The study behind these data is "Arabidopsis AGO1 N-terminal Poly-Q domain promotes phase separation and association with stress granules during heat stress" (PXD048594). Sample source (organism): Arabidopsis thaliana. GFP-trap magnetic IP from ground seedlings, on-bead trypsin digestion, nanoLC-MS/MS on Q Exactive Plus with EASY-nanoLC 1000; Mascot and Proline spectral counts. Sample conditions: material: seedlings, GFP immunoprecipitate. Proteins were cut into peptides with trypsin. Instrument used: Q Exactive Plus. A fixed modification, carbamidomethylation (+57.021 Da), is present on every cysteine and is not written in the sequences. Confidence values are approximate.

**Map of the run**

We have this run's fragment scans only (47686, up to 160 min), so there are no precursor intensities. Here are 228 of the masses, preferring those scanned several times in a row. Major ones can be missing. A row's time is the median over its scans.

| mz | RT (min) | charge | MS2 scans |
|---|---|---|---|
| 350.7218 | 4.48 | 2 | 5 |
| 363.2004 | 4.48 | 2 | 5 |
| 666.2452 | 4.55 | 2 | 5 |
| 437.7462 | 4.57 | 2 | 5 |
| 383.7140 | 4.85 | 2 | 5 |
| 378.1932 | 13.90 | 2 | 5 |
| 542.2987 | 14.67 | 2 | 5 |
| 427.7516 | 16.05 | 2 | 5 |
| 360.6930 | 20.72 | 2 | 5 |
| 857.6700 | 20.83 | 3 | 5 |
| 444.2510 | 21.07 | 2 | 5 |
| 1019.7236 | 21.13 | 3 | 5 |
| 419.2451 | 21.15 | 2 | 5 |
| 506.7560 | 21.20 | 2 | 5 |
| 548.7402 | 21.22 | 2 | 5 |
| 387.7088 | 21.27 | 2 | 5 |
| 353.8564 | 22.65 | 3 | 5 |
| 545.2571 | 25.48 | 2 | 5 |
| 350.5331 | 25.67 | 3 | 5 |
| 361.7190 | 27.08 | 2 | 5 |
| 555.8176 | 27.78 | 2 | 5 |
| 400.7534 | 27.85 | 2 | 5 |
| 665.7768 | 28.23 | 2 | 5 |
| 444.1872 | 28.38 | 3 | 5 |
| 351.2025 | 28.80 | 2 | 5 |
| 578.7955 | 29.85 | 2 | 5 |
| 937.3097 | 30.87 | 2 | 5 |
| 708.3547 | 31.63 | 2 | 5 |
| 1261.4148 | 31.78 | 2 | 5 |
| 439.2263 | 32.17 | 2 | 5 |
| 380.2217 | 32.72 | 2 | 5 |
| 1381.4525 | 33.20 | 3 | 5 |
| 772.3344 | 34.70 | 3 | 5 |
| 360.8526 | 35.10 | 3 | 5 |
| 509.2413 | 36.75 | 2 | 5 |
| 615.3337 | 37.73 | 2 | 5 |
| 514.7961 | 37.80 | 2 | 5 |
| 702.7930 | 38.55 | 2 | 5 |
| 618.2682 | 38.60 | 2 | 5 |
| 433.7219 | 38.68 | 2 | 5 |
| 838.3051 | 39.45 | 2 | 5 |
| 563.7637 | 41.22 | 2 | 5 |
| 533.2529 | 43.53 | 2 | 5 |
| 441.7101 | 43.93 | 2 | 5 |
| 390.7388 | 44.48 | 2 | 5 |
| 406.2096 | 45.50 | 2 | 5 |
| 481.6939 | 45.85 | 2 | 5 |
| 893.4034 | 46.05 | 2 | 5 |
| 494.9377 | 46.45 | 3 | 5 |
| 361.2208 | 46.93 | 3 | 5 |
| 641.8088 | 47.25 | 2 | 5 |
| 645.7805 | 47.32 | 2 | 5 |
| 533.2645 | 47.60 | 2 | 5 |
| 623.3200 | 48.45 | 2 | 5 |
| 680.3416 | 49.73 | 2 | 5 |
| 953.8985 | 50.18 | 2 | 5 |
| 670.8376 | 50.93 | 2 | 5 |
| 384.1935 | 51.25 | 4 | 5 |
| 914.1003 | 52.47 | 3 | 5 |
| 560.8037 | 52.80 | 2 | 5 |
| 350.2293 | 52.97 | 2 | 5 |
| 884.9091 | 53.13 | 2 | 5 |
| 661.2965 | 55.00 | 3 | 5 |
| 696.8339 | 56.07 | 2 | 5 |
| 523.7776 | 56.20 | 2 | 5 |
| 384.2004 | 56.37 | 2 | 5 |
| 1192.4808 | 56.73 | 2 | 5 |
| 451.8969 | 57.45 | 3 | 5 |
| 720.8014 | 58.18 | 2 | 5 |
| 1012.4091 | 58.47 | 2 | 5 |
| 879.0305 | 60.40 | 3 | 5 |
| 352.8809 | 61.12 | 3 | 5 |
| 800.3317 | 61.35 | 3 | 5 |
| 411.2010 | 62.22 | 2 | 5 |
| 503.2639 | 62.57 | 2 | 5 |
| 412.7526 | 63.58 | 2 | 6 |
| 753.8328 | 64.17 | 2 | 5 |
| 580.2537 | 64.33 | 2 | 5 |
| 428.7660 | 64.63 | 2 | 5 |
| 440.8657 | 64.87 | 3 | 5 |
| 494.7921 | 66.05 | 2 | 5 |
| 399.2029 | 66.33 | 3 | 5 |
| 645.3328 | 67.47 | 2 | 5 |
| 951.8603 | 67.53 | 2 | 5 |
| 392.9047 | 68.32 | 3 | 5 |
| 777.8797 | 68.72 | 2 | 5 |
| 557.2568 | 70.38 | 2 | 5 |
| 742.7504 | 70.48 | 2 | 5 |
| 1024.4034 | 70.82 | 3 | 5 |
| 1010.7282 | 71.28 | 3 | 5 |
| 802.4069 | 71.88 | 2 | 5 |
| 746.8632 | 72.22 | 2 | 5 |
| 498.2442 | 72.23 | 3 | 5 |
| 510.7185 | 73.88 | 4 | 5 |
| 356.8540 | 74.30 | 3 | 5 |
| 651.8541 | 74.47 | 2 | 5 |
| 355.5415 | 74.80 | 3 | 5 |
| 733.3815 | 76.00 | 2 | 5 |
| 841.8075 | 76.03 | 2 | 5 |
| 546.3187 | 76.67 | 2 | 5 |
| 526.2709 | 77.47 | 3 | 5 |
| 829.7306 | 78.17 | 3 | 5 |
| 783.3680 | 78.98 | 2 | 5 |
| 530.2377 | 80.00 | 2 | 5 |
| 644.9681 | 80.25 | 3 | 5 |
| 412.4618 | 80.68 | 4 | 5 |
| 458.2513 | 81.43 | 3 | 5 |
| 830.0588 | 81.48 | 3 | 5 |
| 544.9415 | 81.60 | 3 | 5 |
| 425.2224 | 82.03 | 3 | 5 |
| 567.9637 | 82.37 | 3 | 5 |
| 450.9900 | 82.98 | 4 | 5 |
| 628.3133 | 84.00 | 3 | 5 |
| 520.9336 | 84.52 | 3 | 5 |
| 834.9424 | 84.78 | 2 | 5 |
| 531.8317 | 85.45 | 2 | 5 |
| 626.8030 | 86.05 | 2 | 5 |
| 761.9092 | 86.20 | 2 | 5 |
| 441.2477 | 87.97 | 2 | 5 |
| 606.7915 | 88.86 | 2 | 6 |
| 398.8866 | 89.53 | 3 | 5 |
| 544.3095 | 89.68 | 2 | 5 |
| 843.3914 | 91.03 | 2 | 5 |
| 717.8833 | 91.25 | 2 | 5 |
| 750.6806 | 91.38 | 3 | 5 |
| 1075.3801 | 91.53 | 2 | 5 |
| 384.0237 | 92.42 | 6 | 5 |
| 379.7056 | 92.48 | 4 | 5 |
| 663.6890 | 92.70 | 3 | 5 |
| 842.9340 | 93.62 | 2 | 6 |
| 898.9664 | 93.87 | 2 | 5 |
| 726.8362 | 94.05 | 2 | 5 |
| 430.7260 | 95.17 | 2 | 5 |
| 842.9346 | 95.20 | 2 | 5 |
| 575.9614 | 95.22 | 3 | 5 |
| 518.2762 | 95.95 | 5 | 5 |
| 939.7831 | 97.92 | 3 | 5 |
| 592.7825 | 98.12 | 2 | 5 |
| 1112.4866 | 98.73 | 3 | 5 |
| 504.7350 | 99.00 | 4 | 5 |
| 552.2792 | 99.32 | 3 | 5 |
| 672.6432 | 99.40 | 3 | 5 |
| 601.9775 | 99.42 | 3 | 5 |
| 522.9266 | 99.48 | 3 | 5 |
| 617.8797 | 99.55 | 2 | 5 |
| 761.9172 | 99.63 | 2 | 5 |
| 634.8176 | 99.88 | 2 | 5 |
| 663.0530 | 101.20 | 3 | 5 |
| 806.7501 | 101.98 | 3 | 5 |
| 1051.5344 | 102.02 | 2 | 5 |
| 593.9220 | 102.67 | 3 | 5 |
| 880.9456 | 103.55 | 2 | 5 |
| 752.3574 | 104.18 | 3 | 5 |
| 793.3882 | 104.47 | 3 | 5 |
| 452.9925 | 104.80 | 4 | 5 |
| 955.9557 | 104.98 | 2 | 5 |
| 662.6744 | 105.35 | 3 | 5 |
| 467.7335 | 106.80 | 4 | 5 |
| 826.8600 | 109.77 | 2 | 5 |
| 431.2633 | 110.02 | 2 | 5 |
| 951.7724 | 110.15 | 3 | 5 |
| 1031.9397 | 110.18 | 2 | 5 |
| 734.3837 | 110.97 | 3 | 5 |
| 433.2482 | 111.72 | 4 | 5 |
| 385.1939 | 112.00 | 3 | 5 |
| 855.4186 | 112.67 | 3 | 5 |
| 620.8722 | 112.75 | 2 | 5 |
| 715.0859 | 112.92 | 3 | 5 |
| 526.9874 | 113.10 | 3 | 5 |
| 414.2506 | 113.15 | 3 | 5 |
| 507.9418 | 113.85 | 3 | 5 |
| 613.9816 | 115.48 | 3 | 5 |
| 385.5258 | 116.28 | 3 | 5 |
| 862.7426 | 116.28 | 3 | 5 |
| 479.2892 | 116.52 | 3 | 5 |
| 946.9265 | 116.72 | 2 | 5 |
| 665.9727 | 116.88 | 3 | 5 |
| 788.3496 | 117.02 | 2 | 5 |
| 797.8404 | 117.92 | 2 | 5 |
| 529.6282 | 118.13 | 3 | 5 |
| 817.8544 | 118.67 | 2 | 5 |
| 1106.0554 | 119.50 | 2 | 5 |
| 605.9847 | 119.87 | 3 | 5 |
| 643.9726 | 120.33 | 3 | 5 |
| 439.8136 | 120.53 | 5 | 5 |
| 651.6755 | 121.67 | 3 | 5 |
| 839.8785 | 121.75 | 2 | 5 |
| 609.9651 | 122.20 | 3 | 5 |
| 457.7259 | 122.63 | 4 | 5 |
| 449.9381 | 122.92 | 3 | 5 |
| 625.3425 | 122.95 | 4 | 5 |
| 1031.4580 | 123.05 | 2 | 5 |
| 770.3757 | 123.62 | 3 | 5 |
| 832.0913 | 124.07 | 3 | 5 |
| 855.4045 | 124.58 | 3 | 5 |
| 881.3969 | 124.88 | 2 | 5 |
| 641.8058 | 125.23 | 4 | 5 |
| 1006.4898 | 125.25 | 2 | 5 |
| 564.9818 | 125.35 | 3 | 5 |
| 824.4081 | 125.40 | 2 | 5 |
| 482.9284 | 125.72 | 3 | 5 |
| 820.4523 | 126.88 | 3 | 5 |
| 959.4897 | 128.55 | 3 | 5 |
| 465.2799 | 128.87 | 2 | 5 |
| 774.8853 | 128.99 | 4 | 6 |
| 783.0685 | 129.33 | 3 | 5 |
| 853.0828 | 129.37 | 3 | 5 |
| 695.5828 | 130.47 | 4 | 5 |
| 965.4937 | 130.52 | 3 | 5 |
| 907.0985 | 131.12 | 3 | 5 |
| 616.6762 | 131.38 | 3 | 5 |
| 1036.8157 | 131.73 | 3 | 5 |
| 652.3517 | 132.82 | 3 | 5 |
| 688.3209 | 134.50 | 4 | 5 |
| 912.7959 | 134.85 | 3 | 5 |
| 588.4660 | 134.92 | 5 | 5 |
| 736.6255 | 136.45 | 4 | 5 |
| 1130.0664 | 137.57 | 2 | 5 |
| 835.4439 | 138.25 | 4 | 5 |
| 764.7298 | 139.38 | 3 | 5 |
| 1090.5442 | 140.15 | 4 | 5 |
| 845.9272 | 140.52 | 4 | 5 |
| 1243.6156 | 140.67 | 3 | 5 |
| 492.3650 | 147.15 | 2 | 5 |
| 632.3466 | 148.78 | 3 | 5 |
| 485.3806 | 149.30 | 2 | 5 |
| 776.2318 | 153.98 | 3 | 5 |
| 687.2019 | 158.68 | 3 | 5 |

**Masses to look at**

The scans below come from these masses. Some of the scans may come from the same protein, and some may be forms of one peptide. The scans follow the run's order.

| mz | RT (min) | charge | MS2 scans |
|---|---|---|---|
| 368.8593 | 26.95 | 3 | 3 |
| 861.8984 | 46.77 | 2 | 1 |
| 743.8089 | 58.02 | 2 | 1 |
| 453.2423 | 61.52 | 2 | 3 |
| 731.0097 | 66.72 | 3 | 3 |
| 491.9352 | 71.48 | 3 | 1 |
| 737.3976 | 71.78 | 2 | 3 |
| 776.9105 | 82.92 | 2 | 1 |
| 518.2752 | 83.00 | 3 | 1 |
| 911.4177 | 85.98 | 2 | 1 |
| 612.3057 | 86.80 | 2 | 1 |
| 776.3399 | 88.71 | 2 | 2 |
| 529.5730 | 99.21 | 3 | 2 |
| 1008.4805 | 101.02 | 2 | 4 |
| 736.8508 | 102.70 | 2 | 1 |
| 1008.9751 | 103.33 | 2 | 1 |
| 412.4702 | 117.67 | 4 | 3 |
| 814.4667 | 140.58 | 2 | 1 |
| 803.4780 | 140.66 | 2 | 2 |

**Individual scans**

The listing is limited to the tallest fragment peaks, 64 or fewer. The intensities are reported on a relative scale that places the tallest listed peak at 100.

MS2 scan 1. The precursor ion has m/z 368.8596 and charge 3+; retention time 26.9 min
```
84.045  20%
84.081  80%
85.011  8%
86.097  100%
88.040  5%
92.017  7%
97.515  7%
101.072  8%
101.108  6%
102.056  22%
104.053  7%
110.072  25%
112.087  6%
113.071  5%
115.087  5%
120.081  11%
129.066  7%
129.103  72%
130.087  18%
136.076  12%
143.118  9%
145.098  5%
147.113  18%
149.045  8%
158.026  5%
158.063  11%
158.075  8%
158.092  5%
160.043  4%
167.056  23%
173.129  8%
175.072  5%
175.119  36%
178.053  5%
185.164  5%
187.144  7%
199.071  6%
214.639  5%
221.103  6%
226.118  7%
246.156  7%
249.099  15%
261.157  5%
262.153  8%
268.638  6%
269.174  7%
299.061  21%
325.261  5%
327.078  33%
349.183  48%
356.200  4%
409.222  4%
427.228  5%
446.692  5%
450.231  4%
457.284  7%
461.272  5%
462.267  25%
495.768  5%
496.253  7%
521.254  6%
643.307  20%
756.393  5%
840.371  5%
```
Fragment assignments:
175.119	y1+ +R
262.153	y2+ +S
349.183	y3+ +S
462.267	y4+ +I
427.228	b5+
643.307	b7+ +SE
756.393	b8+ +I
158.092	y1-NH3+
409.222	b5-H2O+
496.253	b6-H2O+
101.108	a1+
84.045	imm. E-H2O
84.081	imm. K-NH3
86.097	imm. L/I
102.056	imm. E
112.087	imm. R-NH3
Putative peptide: KGPGSSEISSR
Probability: 0.99
Protein: Vacuolar fusion protein CCZ1 homolog A (CCZ1A, F4I2S4)

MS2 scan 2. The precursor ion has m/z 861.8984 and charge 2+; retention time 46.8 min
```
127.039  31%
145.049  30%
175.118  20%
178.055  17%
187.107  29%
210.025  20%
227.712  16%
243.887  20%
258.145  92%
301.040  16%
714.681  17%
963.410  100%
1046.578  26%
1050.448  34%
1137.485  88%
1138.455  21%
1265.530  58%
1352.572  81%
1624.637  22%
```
Fragment assignments:
175.118	y1+ +R
963.410	y9+
1050.448	y10+ +S
1137.485	y11+ +S
1265.530	y13+ +GA
1352.572	y14+ +S
187.107	b2+ +SV
258.145	b3+ +A
Putative peptide: SVALSGASSPSSSSNNDR
Probability: 0.90
Protein: hypothetical protein (AXX17_At5g12410, A0A178UJH3)

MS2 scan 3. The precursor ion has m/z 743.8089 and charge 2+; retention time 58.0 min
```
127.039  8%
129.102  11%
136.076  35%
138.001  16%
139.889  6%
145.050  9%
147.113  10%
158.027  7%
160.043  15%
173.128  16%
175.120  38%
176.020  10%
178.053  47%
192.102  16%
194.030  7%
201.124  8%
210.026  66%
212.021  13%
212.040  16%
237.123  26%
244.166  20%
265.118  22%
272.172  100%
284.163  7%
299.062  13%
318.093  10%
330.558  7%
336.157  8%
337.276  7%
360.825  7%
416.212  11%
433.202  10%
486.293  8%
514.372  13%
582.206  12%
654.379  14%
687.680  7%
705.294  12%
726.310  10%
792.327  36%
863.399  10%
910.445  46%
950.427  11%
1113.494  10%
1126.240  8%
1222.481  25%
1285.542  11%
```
Fragment assignments:
175.120	y1+ +R
272.172	y2+ +P
705.294	y6+
792.327	y7+ +S
1222.481	y11+
265.118	b2+ +YT
582.206	b5+ +SDD
237.123	a2+
318.093	internal SDD
136.076	imm. Y
Putative peptide: YTSDDISTGCDPR
Probability: 0.99
Protein: Serine/threonine-protein kinase EDR1 (EDR1, Q9FPR3)

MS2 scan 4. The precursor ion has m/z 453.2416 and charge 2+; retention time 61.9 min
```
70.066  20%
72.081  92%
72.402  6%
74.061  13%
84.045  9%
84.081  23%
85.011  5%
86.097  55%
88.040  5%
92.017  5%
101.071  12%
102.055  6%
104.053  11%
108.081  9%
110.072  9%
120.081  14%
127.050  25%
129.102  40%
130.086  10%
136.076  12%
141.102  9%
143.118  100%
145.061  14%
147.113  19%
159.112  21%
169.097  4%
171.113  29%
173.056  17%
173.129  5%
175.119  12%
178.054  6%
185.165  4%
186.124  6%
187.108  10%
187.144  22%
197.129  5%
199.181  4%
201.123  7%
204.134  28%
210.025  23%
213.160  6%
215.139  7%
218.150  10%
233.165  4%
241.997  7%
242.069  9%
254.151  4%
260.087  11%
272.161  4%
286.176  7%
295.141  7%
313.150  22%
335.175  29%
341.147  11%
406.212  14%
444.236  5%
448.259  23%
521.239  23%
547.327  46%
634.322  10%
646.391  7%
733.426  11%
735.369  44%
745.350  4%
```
Fragment assignments:
147.113	y1+ +K
204.134	y2+ +G
335.175	y3+ +M
448.259	y4+ +L
547.327	y5+ +V
646.391	y6+ +V
733.426	y7+ +S
173.056	b2+ +GD
260.087	b3+ +S
129.102	y1-H2O+
130.086	y1-NH3+
186.124	y2-H2O+
187.108	y2-NH3+
341.147	b4-H2O+
145.061	a2+
444.236	precursor-H2O++
286.176	internal SVV
72.081	imm. V
84.081	imm. K-NH3
86.097	imm. L/I
88.040	imm. D
104.053	imm. M
Putative peptide: GDSVVLMGK
Probability: 0.98
Protein: Large ribosomal subunit protein uL10y (RPP0B, Q42112) (or a close relative)
Probable co-eluting peptide: AVTLDGMAK/2 at m/z 453.24, with b2+ 171.113, y2+ 218.150, b3+ 272.161, y4+ 406.212, y5+ 521.239, y6+ 634.322, y7+ 735.369

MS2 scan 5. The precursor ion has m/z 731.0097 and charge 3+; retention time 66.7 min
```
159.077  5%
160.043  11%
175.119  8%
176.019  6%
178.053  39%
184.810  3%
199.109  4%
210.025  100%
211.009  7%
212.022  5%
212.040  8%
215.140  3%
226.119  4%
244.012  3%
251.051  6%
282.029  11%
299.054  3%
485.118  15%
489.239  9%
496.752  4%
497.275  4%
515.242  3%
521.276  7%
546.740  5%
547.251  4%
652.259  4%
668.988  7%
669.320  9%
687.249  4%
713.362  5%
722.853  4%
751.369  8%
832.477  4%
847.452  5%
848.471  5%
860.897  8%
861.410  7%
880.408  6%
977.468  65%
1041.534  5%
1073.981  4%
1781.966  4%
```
Fragment assignments: none made
Putative peptide: none found

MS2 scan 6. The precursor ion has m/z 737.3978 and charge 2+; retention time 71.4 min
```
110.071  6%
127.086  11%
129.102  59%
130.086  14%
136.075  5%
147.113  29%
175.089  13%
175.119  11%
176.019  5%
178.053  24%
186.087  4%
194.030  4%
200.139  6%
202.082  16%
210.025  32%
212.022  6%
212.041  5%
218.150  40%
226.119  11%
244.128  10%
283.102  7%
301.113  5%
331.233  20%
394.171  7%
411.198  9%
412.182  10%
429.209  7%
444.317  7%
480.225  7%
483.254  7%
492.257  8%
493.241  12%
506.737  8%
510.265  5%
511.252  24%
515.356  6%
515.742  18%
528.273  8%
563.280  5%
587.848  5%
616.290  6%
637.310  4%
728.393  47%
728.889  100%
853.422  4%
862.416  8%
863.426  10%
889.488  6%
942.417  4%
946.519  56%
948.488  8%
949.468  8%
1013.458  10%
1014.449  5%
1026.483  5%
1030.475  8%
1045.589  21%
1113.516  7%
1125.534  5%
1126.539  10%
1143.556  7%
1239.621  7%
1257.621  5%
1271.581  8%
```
Fragment assignments:
147.113	y1+ +K
218.150	y2+ +A
331.233	y3+ +L
444.317	y4+ +L
515.356	y5+ +A
889.488	y9+
946.519	y10+ +G
1045.589	y11+ +V
186.087	b2+ +QG
301.113	b3+ +D
429.209	b4+ +K
528.273	b5+ +V
480.225	b10++
1030.475	b11+ +A
515.742	b11++
1143.556	b12+ +L
129.102	y1-H2O+
130.086	y1-NH3+
200.139	y2-H2O+
283.102	b3-H2O+
411.198	b4-H2O+
412.182	b4-NH3+
510.265	b5-H2O+
511.252	b5-NH3+
942.417	b10-NH3+
1013.458	b11-NH3+
506.737	b11-H2O++
1126.539	b12-NH3+
563.280	b12-H2O++
1239.621	b13-NH3+
728.393	precursor-H2O++
728.889	precursor-NH3++
244.128	internal DK
Putative peptide: QGDKVGSSEAALLAK
Probability: 0.99
Protein: Large ribosomal subunit protein uL10y (RPP0B, Q42112) (or a close relative)

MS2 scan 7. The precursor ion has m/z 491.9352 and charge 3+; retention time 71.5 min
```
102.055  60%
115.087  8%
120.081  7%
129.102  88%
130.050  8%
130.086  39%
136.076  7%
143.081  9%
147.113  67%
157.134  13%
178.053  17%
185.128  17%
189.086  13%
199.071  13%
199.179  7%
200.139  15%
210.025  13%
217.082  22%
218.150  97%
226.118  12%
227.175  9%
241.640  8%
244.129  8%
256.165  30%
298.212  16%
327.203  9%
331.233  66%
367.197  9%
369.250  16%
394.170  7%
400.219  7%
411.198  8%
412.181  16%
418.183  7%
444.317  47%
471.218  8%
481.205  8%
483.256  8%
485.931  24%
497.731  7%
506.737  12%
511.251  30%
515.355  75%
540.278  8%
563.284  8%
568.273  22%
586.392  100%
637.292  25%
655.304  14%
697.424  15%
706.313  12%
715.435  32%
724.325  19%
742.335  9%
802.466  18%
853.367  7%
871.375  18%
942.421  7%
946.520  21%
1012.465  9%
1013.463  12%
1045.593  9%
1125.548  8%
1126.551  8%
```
The same neutral mass as scan 6, at another charge and at about the same time. The peaks in common include scan 6's y1+, y2+, y3+, y4+, y5+, y10+ and y11+.
Fragment assignments:
147.113	y1+ +K
218.150	y2+ +A
331.233	y3+ +L
444.317	y4+ +L
515.355	y5+ +A
586.392	y6+ +A
715.435	y7+ +E
802.466	y8+ +S
946.520	y10+ +GS
1045.593	y11+ +V
129.102	y1-H2O+
130.086	y1-NH3+
200.139	y2-H2O+
697.424	y7-H2O+
411.198	b4-H2O+
412.181	b4-NH3+
511.251	b5-NH3+
568.273	b6-NH3+
655.304	b7-NH3+
742.335	b8-NH3+
871.375	b9-NH3+
942.421	b10-NH3+
471.218	b10-H2O++
1012.465	b11-H2O+
506.737	b11-H2O++
1125.548	b12-H2O+
563.284	b12-H2O++
485.931	precursor-H2O+++
115.087	internal AA-CO
143.081	internal AA
157.134	internal AL-CO
185.128	internal AL
189.086	internal SE-CO
199.071	internal SE-H2O
199.179	internal LL-CO
217.082	internal SE
227.175	internal LL
244.129	internal DK
256.165	internal AAL
298.212	internal ALL
369.250	internal AALL
400.219	internal GDKV
102.055	imm. E
1013.463	b11-H2O+ 13C
1126.551	b12-H2O+ 13C
Putative peptide: QGDKVGSSEAALLAK
Probability: 0.99
Protein: Large ribosomal subunit protein uL10y (RPP0B, Q42112) (or a close relative)

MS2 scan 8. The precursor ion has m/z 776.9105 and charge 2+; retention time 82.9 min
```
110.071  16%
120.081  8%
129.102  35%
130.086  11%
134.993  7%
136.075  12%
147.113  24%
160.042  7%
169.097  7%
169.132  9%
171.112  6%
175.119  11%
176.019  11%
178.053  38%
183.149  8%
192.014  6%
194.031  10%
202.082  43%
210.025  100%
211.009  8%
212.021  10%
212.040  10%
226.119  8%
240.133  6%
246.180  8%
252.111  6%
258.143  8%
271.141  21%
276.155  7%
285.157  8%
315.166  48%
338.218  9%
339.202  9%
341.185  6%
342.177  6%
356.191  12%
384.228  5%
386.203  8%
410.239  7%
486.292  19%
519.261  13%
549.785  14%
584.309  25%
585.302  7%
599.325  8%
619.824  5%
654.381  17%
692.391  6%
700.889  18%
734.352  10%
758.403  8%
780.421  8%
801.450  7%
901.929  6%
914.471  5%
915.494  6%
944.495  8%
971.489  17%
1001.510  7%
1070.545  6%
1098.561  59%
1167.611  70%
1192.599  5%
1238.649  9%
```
Fragment assignments:
175.119	y1+ +R
599.325	y5+
914.471	y8+ +SID
971.489	y9+ +G
1167.611	y11+ +PV
584.309	y11++
1238.649	y12+ +A
619.824	y12++
202.082	b2+ +SN
315.166	b3+ +L
386.203	b4+ +A
240.133	internal GSI-H2O
258.143	internal GSI
341.185	internal PVGS
110.071	imm. H
Putative peptide: SNLAPVGSIDSLHSR
Probability: 0.99
Protein: Vacuolar fusion protein CCZ1 homolog A (CCZ1A, F4I2S4)

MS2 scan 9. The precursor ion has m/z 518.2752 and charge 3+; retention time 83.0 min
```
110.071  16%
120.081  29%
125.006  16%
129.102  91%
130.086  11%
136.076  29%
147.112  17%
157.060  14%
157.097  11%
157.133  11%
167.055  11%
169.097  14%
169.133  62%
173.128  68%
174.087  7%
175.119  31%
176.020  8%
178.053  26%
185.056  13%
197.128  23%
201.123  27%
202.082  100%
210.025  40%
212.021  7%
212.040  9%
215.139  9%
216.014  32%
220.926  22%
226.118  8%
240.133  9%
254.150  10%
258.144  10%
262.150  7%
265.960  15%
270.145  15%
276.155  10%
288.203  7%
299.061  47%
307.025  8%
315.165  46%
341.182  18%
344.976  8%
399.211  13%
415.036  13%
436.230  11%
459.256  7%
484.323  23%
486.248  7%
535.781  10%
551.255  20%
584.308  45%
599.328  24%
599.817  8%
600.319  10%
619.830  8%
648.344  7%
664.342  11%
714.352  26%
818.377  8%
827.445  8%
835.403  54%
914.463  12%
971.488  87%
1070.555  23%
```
The same neutral mass as scan 8, at another charge and at about the same time. Recurring here: scan 8's b2+, b3+, y1+, y5+, y8+, y9+, y11++ and y12++.
Fragment assignments:
175.119	y1+ +R
262.150	y2+ +S
399.211	y3+ +H
599.328	y5+ +SL
714.352	y6+ +D
914.463	y8+ +SI
971.488	y9+ +G
486.248	y9++
1070.555	y10+ +V
535.781	y10++
584.308	y11++ +P
619.830	y12++ +A
202.082	b2+ +SN
315.165	b3+ +L
185.056	b2-NH3+
174.087	a2+
240.133	internal GSI-H2O
254.150	internal PVG
258.144	internal GSI
341.182	internal PVGS
110.071	imm. H
Putative peptide: SNLAPVGSIDSLHSR
Probability: 0.99
Protein: Vacuolar fusion protein CCZ1 homolog A (CCZ1A, F4I2S4)

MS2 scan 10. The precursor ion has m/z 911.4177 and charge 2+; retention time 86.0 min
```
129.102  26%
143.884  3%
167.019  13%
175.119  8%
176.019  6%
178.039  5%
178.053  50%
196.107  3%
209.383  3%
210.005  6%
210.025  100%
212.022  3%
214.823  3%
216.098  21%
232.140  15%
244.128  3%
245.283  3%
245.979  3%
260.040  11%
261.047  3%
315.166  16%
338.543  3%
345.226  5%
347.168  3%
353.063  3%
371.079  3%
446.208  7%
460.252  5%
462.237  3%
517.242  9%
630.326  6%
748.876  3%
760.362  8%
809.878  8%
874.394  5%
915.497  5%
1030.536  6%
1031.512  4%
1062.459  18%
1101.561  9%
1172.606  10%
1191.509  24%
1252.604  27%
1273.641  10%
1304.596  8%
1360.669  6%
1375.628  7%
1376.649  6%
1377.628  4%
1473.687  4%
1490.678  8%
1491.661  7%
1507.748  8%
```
Fragment assignments: none made
Putative peptide: unknown
Seems to contain ions of: SQVFSTAADNQTQVGIR/2 at m/z 911.46, with y1+ 175.119, b2+ 216.098, b3+ 315.166, y3+ 345.226, b4+ 462.237, y8+ 915.497, y10+ 1101.561, y11+ 1172.606, y12+ 1273.641, y14+ 1507.748

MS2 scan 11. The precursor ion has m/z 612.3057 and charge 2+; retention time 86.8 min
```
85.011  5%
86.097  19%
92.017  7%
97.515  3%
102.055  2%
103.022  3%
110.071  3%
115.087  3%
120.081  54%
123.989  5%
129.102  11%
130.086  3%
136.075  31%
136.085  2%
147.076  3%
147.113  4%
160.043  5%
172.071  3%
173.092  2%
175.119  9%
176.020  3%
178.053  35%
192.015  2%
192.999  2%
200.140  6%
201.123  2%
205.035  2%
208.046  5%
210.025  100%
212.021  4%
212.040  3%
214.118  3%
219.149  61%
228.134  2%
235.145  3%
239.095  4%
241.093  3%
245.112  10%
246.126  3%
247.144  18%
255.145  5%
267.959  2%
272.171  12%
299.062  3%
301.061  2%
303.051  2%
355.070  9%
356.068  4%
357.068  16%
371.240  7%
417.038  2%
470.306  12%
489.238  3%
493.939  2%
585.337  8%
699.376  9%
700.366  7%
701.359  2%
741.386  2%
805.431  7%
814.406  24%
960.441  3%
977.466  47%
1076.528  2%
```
Fragment assignments:
175.119	y1+ +R
272.171	y2+ +P
371.240	y3+ +V
470.306	y4+ +V
585.337	y5+ +D
700.366	y6+ +N[Deamidated]
814.406	y7+ +N
977.466	y8+ +Y
489.238	y8++
1076.528	y9+ +V
247.144	b2+ +FV
255.145	y2-NH3+
960.441	y8-NH3+
219.149	a2+
120.081	imm. F
136.075	imm. Y
Putative peptide: FVYNN[Deamidated]DVVPR
Probability: 0.55
Could also be: FVYN[Deamidated]NDVVPR [0.45]
Same sequence; the site is what is uncertain.
Protein: hypothetical protein (AT9943_LOCUS3214, A0A7G2E0W2)

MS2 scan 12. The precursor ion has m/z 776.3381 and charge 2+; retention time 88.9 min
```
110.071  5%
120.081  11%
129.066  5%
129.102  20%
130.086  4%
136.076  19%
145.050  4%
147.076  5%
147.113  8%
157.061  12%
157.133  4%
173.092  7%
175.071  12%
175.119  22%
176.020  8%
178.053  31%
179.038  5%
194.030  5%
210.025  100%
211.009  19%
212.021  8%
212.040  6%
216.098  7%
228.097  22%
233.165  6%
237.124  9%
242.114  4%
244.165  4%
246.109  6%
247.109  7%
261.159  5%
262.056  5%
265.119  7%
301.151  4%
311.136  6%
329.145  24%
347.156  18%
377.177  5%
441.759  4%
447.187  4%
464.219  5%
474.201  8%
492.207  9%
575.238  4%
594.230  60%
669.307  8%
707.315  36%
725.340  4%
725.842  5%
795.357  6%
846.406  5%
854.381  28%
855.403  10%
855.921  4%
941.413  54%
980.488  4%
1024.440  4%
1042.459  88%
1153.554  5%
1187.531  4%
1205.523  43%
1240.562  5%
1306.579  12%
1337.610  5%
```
Fragment assignments:
175.119	y1+ +R
377.177	y3+ +SD
594.230	y5+ +GC
707.315	y6+ +I
854.381	y7+ +F
941.413	y8+ +S
1042.459	y9+ +T
1205.523	y10+ +Y
1306.579	y11+ +T
175.071	b2+ +SS
246.109	b3+ +A
347.156	b4+ +T
157.061	b2-H2O+
228.097	b3-H2O+
329.145	b4-H2O+
492.207	b5-H2O+
147.076	a2+
173.092	internal AT
233.165	internal FI-CO
237.124	internal TY-CO
247.109	internal TY-H2O
261.159	internal FI
265.119	internal TY
120.081	imm. F
136.076	imm. Y
Putative peptide: SSATYTSFIGCSDR
Probability: 0.99
Protein: hypothetical protein (AT9943_LOCUS3214, A0A7G2E0W2)

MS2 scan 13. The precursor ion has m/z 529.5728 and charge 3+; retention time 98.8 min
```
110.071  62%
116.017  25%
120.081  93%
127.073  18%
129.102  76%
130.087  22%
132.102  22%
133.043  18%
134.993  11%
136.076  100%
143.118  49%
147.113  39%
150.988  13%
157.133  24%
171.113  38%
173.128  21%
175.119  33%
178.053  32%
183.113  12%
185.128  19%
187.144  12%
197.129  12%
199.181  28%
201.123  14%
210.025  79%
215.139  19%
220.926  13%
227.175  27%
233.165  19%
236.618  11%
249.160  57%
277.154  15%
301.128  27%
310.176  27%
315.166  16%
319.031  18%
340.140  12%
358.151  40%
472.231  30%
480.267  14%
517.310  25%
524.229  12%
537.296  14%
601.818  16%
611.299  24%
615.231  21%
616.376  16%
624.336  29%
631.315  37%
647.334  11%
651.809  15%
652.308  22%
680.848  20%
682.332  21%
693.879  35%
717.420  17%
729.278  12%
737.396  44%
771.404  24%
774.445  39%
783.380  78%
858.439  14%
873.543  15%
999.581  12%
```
Fragment assignments:
147.113	y1+ +K
310.176	y2+ +Y
624.336	y5+ +NSL
771.404	y6+ +F
858.439	y7+ +S
301.128	b2+ +HY
358.151	b3+ +G
615.231	b5+ +PC
729.278	b6+ +N
129.102	y1-H2O+
130.087	y1-NH3+
340.140	b3-H2O+
315.166	internal NSL
110.071	imm. H
120.081	imm. F
133.043	imm. C(cam)
136.076	imm. Y
Putative peptide: HYGPCNSFNSLYK
Probability: 0.99
Protein: hypothetical protein (AT9943_LOCUS3214, A0A7G2E0W2)

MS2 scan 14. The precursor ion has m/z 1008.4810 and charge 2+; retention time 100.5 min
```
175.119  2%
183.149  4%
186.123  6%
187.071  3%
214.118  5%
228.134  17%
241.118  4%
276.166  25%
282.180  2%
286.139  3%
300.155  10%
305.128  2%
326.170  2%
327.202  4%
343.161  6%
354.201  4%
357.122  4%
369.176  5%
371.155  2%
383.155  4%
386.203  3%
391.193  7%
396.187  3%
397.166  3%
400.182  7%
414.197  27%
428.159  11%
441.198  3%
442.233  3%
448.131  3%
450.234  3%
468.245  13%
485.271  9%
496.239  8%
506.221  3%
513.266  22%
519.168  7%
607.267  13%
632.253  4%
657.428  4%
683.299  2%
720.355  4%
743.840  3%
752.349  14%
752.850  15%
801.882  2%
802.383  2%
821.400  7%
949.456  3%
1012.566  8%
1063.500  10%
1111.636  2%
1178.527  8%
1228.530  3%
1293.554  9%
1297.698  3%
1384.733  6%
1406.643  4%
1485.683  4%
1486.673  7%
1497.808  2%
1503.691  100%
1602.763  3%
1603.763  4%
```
Fragment assignments:
175.119	y1+ +R
276.166	y2+ +T
391.193	y3+ +D
506.221	y4+ +D
607.267	y5+ +T
720.355	y6+ +I
821.400	y7+ +T
949.456	y8+ +Q
1063.500	y9+ +N
1178.527	y10+ +D
1293.554	y11+ +D
1406.643	y12+ +L
1503.691	y13+ +P
752.349	y13++
1602.763	y14+ +V
801.882	y14++
187.071	b2+ +AD
300.155	b3+ +L
414.197	b4+ +N
513.266	b5+ +V
1485.683	y13-H2O+
1486.673	y13-NH3+
743.840	y13-NH3++
396.187	b4-H2O+
496.239	b5-NH3+
386.203	a4+
485.271	a5+
186.123	internal NV-CO
214.118	internal NV
228.134	internal LN
326.170	internal PLD
327.202	internal LNV
343.161	internal DLN
441.198	internal PLDD
683.299	internal PLDDNQ
752.850	y13++ 13C
802.383	y14++ 13C
1603.763	y14+ 13C
Putative peptide: ADLNVPLDDNQTITDDTR
Probability: 0.99
Protein: Phosphoglycerate kinase 1, chloroplastic (PGK1, Q9LD57)

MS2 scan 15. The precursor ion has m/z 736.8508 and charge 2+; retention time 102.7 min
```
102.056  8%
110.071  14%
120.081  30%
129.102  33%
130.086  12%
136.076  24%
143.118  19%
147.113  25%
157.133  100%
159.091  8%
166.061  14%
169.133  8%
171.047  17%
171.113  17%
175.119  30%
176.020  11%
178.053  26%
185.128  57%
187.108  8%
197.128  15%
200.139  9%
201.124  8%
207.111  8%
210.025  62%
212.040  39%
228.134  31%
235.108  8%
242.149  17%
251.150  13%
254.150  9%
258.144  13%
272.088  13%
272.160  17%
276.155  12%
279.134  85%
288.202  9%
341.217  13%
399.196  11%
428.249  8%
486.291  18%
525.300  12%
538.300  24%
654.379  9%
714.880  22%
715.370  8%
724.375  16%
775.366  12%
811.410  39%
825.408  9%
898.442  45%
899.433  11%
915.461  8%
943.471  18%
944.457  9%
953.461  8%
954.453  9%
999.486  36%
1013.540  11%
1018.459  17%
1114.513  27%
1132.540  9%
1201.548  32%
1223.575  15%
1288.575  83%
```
Fragment assignments:
175.119	y1+ +R
288.202	y2+ +L
538.300	y4+ +SY
724.375	y5+ +W
811.410	y6+ +S
898.442	y7+ +S
999.486	y8+ +T
1114.513	y9+ +D
1201.548	y10+ +S
1288.575	y11+ +S
185.128	b2+ +AL
272.160	b3+ +S
254.150	b3-H2O+
157.133	a2+
201.124	internal LS
136.076	imm. Y
159.091	imm. W
Putative peptide: ALSSDTSSWSYLR
Probability: 0.90
Protein: Vacuolar fusion protein CCZ1 homolog A (CCZ1A, F4I2S4)

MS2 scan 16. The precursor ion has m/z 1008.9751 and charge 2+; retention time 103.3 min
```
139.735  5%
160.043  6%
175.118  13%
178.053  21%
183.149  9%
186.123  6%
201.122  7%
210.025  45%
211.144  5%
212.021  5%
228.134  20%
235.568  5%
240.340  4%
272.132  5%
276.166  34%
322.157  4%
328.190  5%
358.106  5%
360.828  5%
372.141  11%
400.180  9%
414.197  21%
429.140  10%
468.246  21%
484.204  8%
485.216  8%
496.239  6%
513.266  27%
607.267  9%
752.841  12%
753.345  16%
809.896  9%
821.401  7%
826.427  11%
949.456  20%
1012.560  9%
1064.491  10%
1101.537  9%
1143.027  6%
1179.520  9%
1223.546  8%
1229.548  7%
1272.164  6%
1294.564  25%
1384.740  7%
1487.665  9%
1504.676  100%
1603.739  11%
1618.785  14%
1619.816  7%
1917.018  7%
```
Relative to scan 14, the neutral mass is about 0.99 Da heavier. The peaks in common include scan 14's b4+, b5+, y1+, y2+, y5+, y7+ and y8+. Moved by the same mass, divided by the ion's charge: scan 14's y9+ to 1064.491, y10+ to 1179.520, y13+ to 1504.676, y13++ to 752.841, y14+ to 1603.739.
Fragment assignments:
175.118	y1+ +R
276.166	y2+ +T
607.267	y5+ +TDD
821.401	y7+ +TI
949.456	y8+ +Q
1064.491	y9+ +N[Deamidated]
1179.520	y10+ +D
1504.676	y13+ +PLD
752.841	y13++
1603.739	y14+ +V
414.197	b4+
513.266	b5+ +V
496.239	b5-NH3+
183.149	internal PL-CO
211.144	internal PL
228.134	internal LN
753.345	y13++ 13C
Putative peptide: ADLNVPLDDN[Deamidated]QTITDDTR
Probability: 0.98
Protein: Phosphoglycerate kinase 1, chloroplastic (PGK1, Q9LD57)

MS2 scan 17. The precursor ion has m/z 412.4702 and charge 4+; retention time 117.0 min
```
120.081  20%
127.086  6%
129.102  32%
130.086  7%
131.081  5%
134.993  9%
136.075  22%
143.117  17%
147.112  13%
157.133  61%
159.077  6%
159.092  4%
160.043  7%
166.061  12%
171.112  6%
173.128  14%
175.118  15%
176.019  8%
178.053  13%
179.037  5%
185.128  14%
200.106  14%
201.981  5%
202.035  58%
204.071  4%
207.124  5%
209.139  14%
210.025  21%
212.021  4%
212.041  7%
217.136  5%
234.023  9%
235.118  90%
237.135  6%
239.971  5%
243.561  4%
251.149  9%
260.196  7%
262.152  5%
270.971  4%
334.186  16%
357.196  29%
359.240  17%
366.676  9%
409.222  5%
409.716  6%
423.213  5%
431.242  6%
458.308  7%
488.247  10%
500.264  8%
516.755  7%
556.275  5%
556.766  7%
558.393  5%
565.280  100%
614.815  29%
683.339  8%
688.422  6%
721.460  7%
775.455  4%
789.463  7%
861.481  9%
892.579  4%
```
Fragment assignments:
175.118	y1+ +R
500.264	y4+ +PMP
357.196	y6++ +GR
488.247	y8++ +FD
516.755	y9++ +G
565.280	y10++ +P
614.815	y11++ +V
683.339	y12++ +H
185.128	b2+ +AI
556.275	y10-H2O++
556.766	y10-NH3++
157.133	a2+
334.186	internal PHV
431.242	internal PHVP
120.081	imm. F
Putative peptide: AIPHVPGFDGRPMPR
Probability: 0.99
Protein: Protein TIC 56, chloroplastic (TIC56, Q7Y1W1)

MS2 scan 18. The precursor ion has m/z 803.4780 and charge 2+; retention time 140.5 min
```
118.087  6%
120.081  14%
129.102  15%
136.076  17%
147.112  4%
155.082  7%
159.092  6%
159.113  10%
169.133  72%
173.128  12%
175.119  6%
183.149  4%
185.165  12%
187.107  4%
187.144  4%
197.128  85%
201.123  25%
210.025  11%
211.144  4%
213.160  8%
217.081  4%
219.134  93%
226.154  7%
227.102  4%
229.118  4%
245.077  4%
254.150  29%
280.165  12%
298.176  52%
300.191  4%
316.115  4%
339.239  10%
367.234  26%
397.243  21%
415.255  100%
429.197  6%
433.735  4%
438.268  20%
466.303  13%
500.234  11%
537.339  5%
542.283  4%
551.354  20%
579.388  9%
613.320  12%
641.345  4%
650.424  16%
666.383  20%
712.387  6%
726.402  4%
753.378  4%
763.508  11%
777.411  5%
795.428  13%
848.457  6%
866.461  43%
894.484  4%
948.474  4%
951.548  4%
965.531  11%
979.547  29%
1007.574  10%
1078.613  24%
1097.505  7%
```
Fragment assignments:
118.087	y1+ +V
219.134	y2+ +T
415.255	y4+ +PV
213.160	b2+ +VL
367.234	b4+ +PG
466.303	b5+ +V
579.388	b6+ +I
650.424	b7+ +A
763.508	b8+ +L
1007.574	b10+ +DE
1078.613	b11+ +A
201.123	y2-H2O+
300.191	y3-H2O+
397.243	y4-H2O+
185.165	a2+
339.239	a4+
254.150	internal PGV
280.165	internal PVT-H2O
298.176	internal PVT
316.115	internal DEA
429.197	internal ALDE
438.268	internal PGVIA
551.354	internal PGVIAL
Putative peptide: VLPGVIALDEAIPVTV
Probability: 0.99
Protein: Phosphoglycerate kinase 1, chloroplastic (PGK1, Q9LD57)

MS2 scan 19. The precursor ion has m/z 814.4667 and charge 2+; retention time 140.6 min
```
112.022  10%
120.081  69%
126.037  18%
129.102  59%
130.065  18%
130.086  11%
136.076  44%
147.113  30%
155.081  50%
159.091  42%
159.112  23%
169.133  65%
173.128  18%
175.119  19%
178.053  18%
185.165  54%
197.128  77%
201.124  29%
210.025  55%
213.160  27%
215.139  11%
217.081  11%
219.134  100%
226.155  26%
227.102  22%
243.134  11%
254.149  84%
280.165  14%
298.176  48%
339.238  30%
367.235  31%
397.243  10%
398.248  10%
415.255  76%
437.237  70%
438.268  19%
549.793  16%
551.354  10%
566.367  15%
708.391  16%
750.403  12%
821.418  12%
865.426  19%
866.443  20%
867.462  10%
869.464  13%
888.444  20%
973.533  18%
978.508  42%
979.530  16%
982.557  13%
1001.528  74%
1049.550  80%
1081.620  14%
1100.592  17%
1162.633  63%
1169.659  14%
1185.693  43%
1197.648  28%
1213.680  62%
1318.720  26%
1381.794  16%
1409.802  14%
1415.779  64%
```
Compared with scan 18, this peptide measures about 21.98 Da heavier. Recurring here: that scan's b2+, b4+, y2+ and y4+. Moved by the same mass: scan 18's b11+ to 1100.592.
Fragment assignments:
219.134	y2+ +TV
415.255	y4+ +PV
750.403	y7+ +E[Cation:Na]AI
865.426	y8+ +D
978.508	y9+ +L
1049.550	y10+ +A
1162.633	y11+ +I
1318.720	y13+ +GV
1415.779	y14+ +P
213.160	b2+ +VL
367.235	b4+ +PG
1100.592	b11+
1213.680	b12+ +I
1409.802	b14+ +PV
201.124	y2-H2O+
397.243	y4-H2O+
185.165	a2+
339.238	a4+
1185.693	a12+
254.149	internal PGV
280.165	internal PVT-H2O
298.176	internal PVT
438.268	internal PGVIA
551.354	internal PGVIAL
Putative peptide: VLPGVIALDEAIPVTV with a sodium ion in place of a proton (+21.982 Da) (unlocalised)
Probability: 0.90
Protein: Phosphoglycerate kinase 1, chloroplastic (PGK1, Q9LD57)

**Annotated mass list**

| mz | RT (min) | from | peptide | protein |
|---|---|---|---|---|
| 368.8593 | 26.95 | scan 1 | KGPGSSEISSR | CCZ1A |
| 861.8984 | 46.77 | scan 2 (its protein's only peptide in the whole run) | SVALSGASSPSSSSNNDR | hypothetical protein (A0A178UJH3) (rests on one peptide) |
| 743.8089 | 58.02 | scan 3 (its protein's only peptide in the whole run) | YTSDDISTGCDPR | EDR1 (rests on one peptide) |
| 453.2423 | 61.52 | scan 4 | GDSVVLMGK | RPP0B (or a close relative) |
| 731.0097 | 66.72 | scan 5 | no label | - |
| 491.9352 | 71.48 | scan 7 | QGDKVGSSEAALLAK | RPP0B (or a close relative) |
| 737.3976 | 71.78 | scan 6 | QGDKVGSSEAALLAK | RPP0B (or a close relative) |
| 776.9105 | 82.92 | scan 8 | SNLAPVGSIDSLHSR | CCZ1A |
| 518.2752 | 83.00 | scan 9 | SNLAPVGSIDSLHSR | CCZ1A |
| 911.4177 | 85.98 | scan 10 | no label | - |
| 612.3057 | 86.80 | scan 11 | FVYNN[Deamidated]DVVPR (site uncertain) | hypothetical protein (A0A7G2E0W2) |
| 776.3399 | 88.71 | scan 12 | SSATYTSFIGCSDR | hypothetical protein (A0A7G2E0W2) |
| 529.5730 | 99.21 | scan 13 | HYGPCNSFNSLYK | hypothetical protein (A0A7G2E0W2) |
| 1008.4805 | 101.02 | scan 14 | ADLNVPLDDNQTITDDTR | PGK1 |
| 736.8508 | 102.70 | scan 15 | ALSSDTSSWSYLR | CCZ1A |
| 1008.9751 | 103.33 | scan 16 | ADLNVPLDDN[Deamidated]QTITDDTR | PGK1 |
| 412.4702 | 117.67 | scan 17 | AIPHVPGFDGRPMPR | TIC56 |
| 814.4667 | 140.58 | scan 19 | VLPGVIALDEAIPVTV with a sodium ion in place of a proton (+21.982 Da) (unlocalised) | PGK1 |
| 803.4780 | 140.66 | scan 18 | VLPGVIALDEAIPVTV | PGK1 |

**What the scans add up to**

- Scans 1, 8, 9 and 15: 3 peptides of Vacuolar fusion protein CCZ1 homolog A (CCZ1A, F4I2S4). These scans cover residues 251-289 of its 515 residues.
- Scans 4, 6 and 7: 2 peptides of Large ribosomal subunit protein uL10y (RPP0B, Q42112). These scans cover residues 49-57 and 165-179 of its 320 residues. Each could also come from a close relative.
- Scans 11, 12 and 13: 3 peptides of hypothetical protein (AT9943_LOCUS3214, A0A7G2E0W2). These scans cover residues 115-128, 386-395 and 408-420 of its 516 residues.
- Scans 14, 16, 18 and 19: 2 peptides of Phosphoglycerate kinase 1, chloroplastic (PGK1, Q9LD57). These scans cover residues 99-116 and 466-481 of its 481 residues.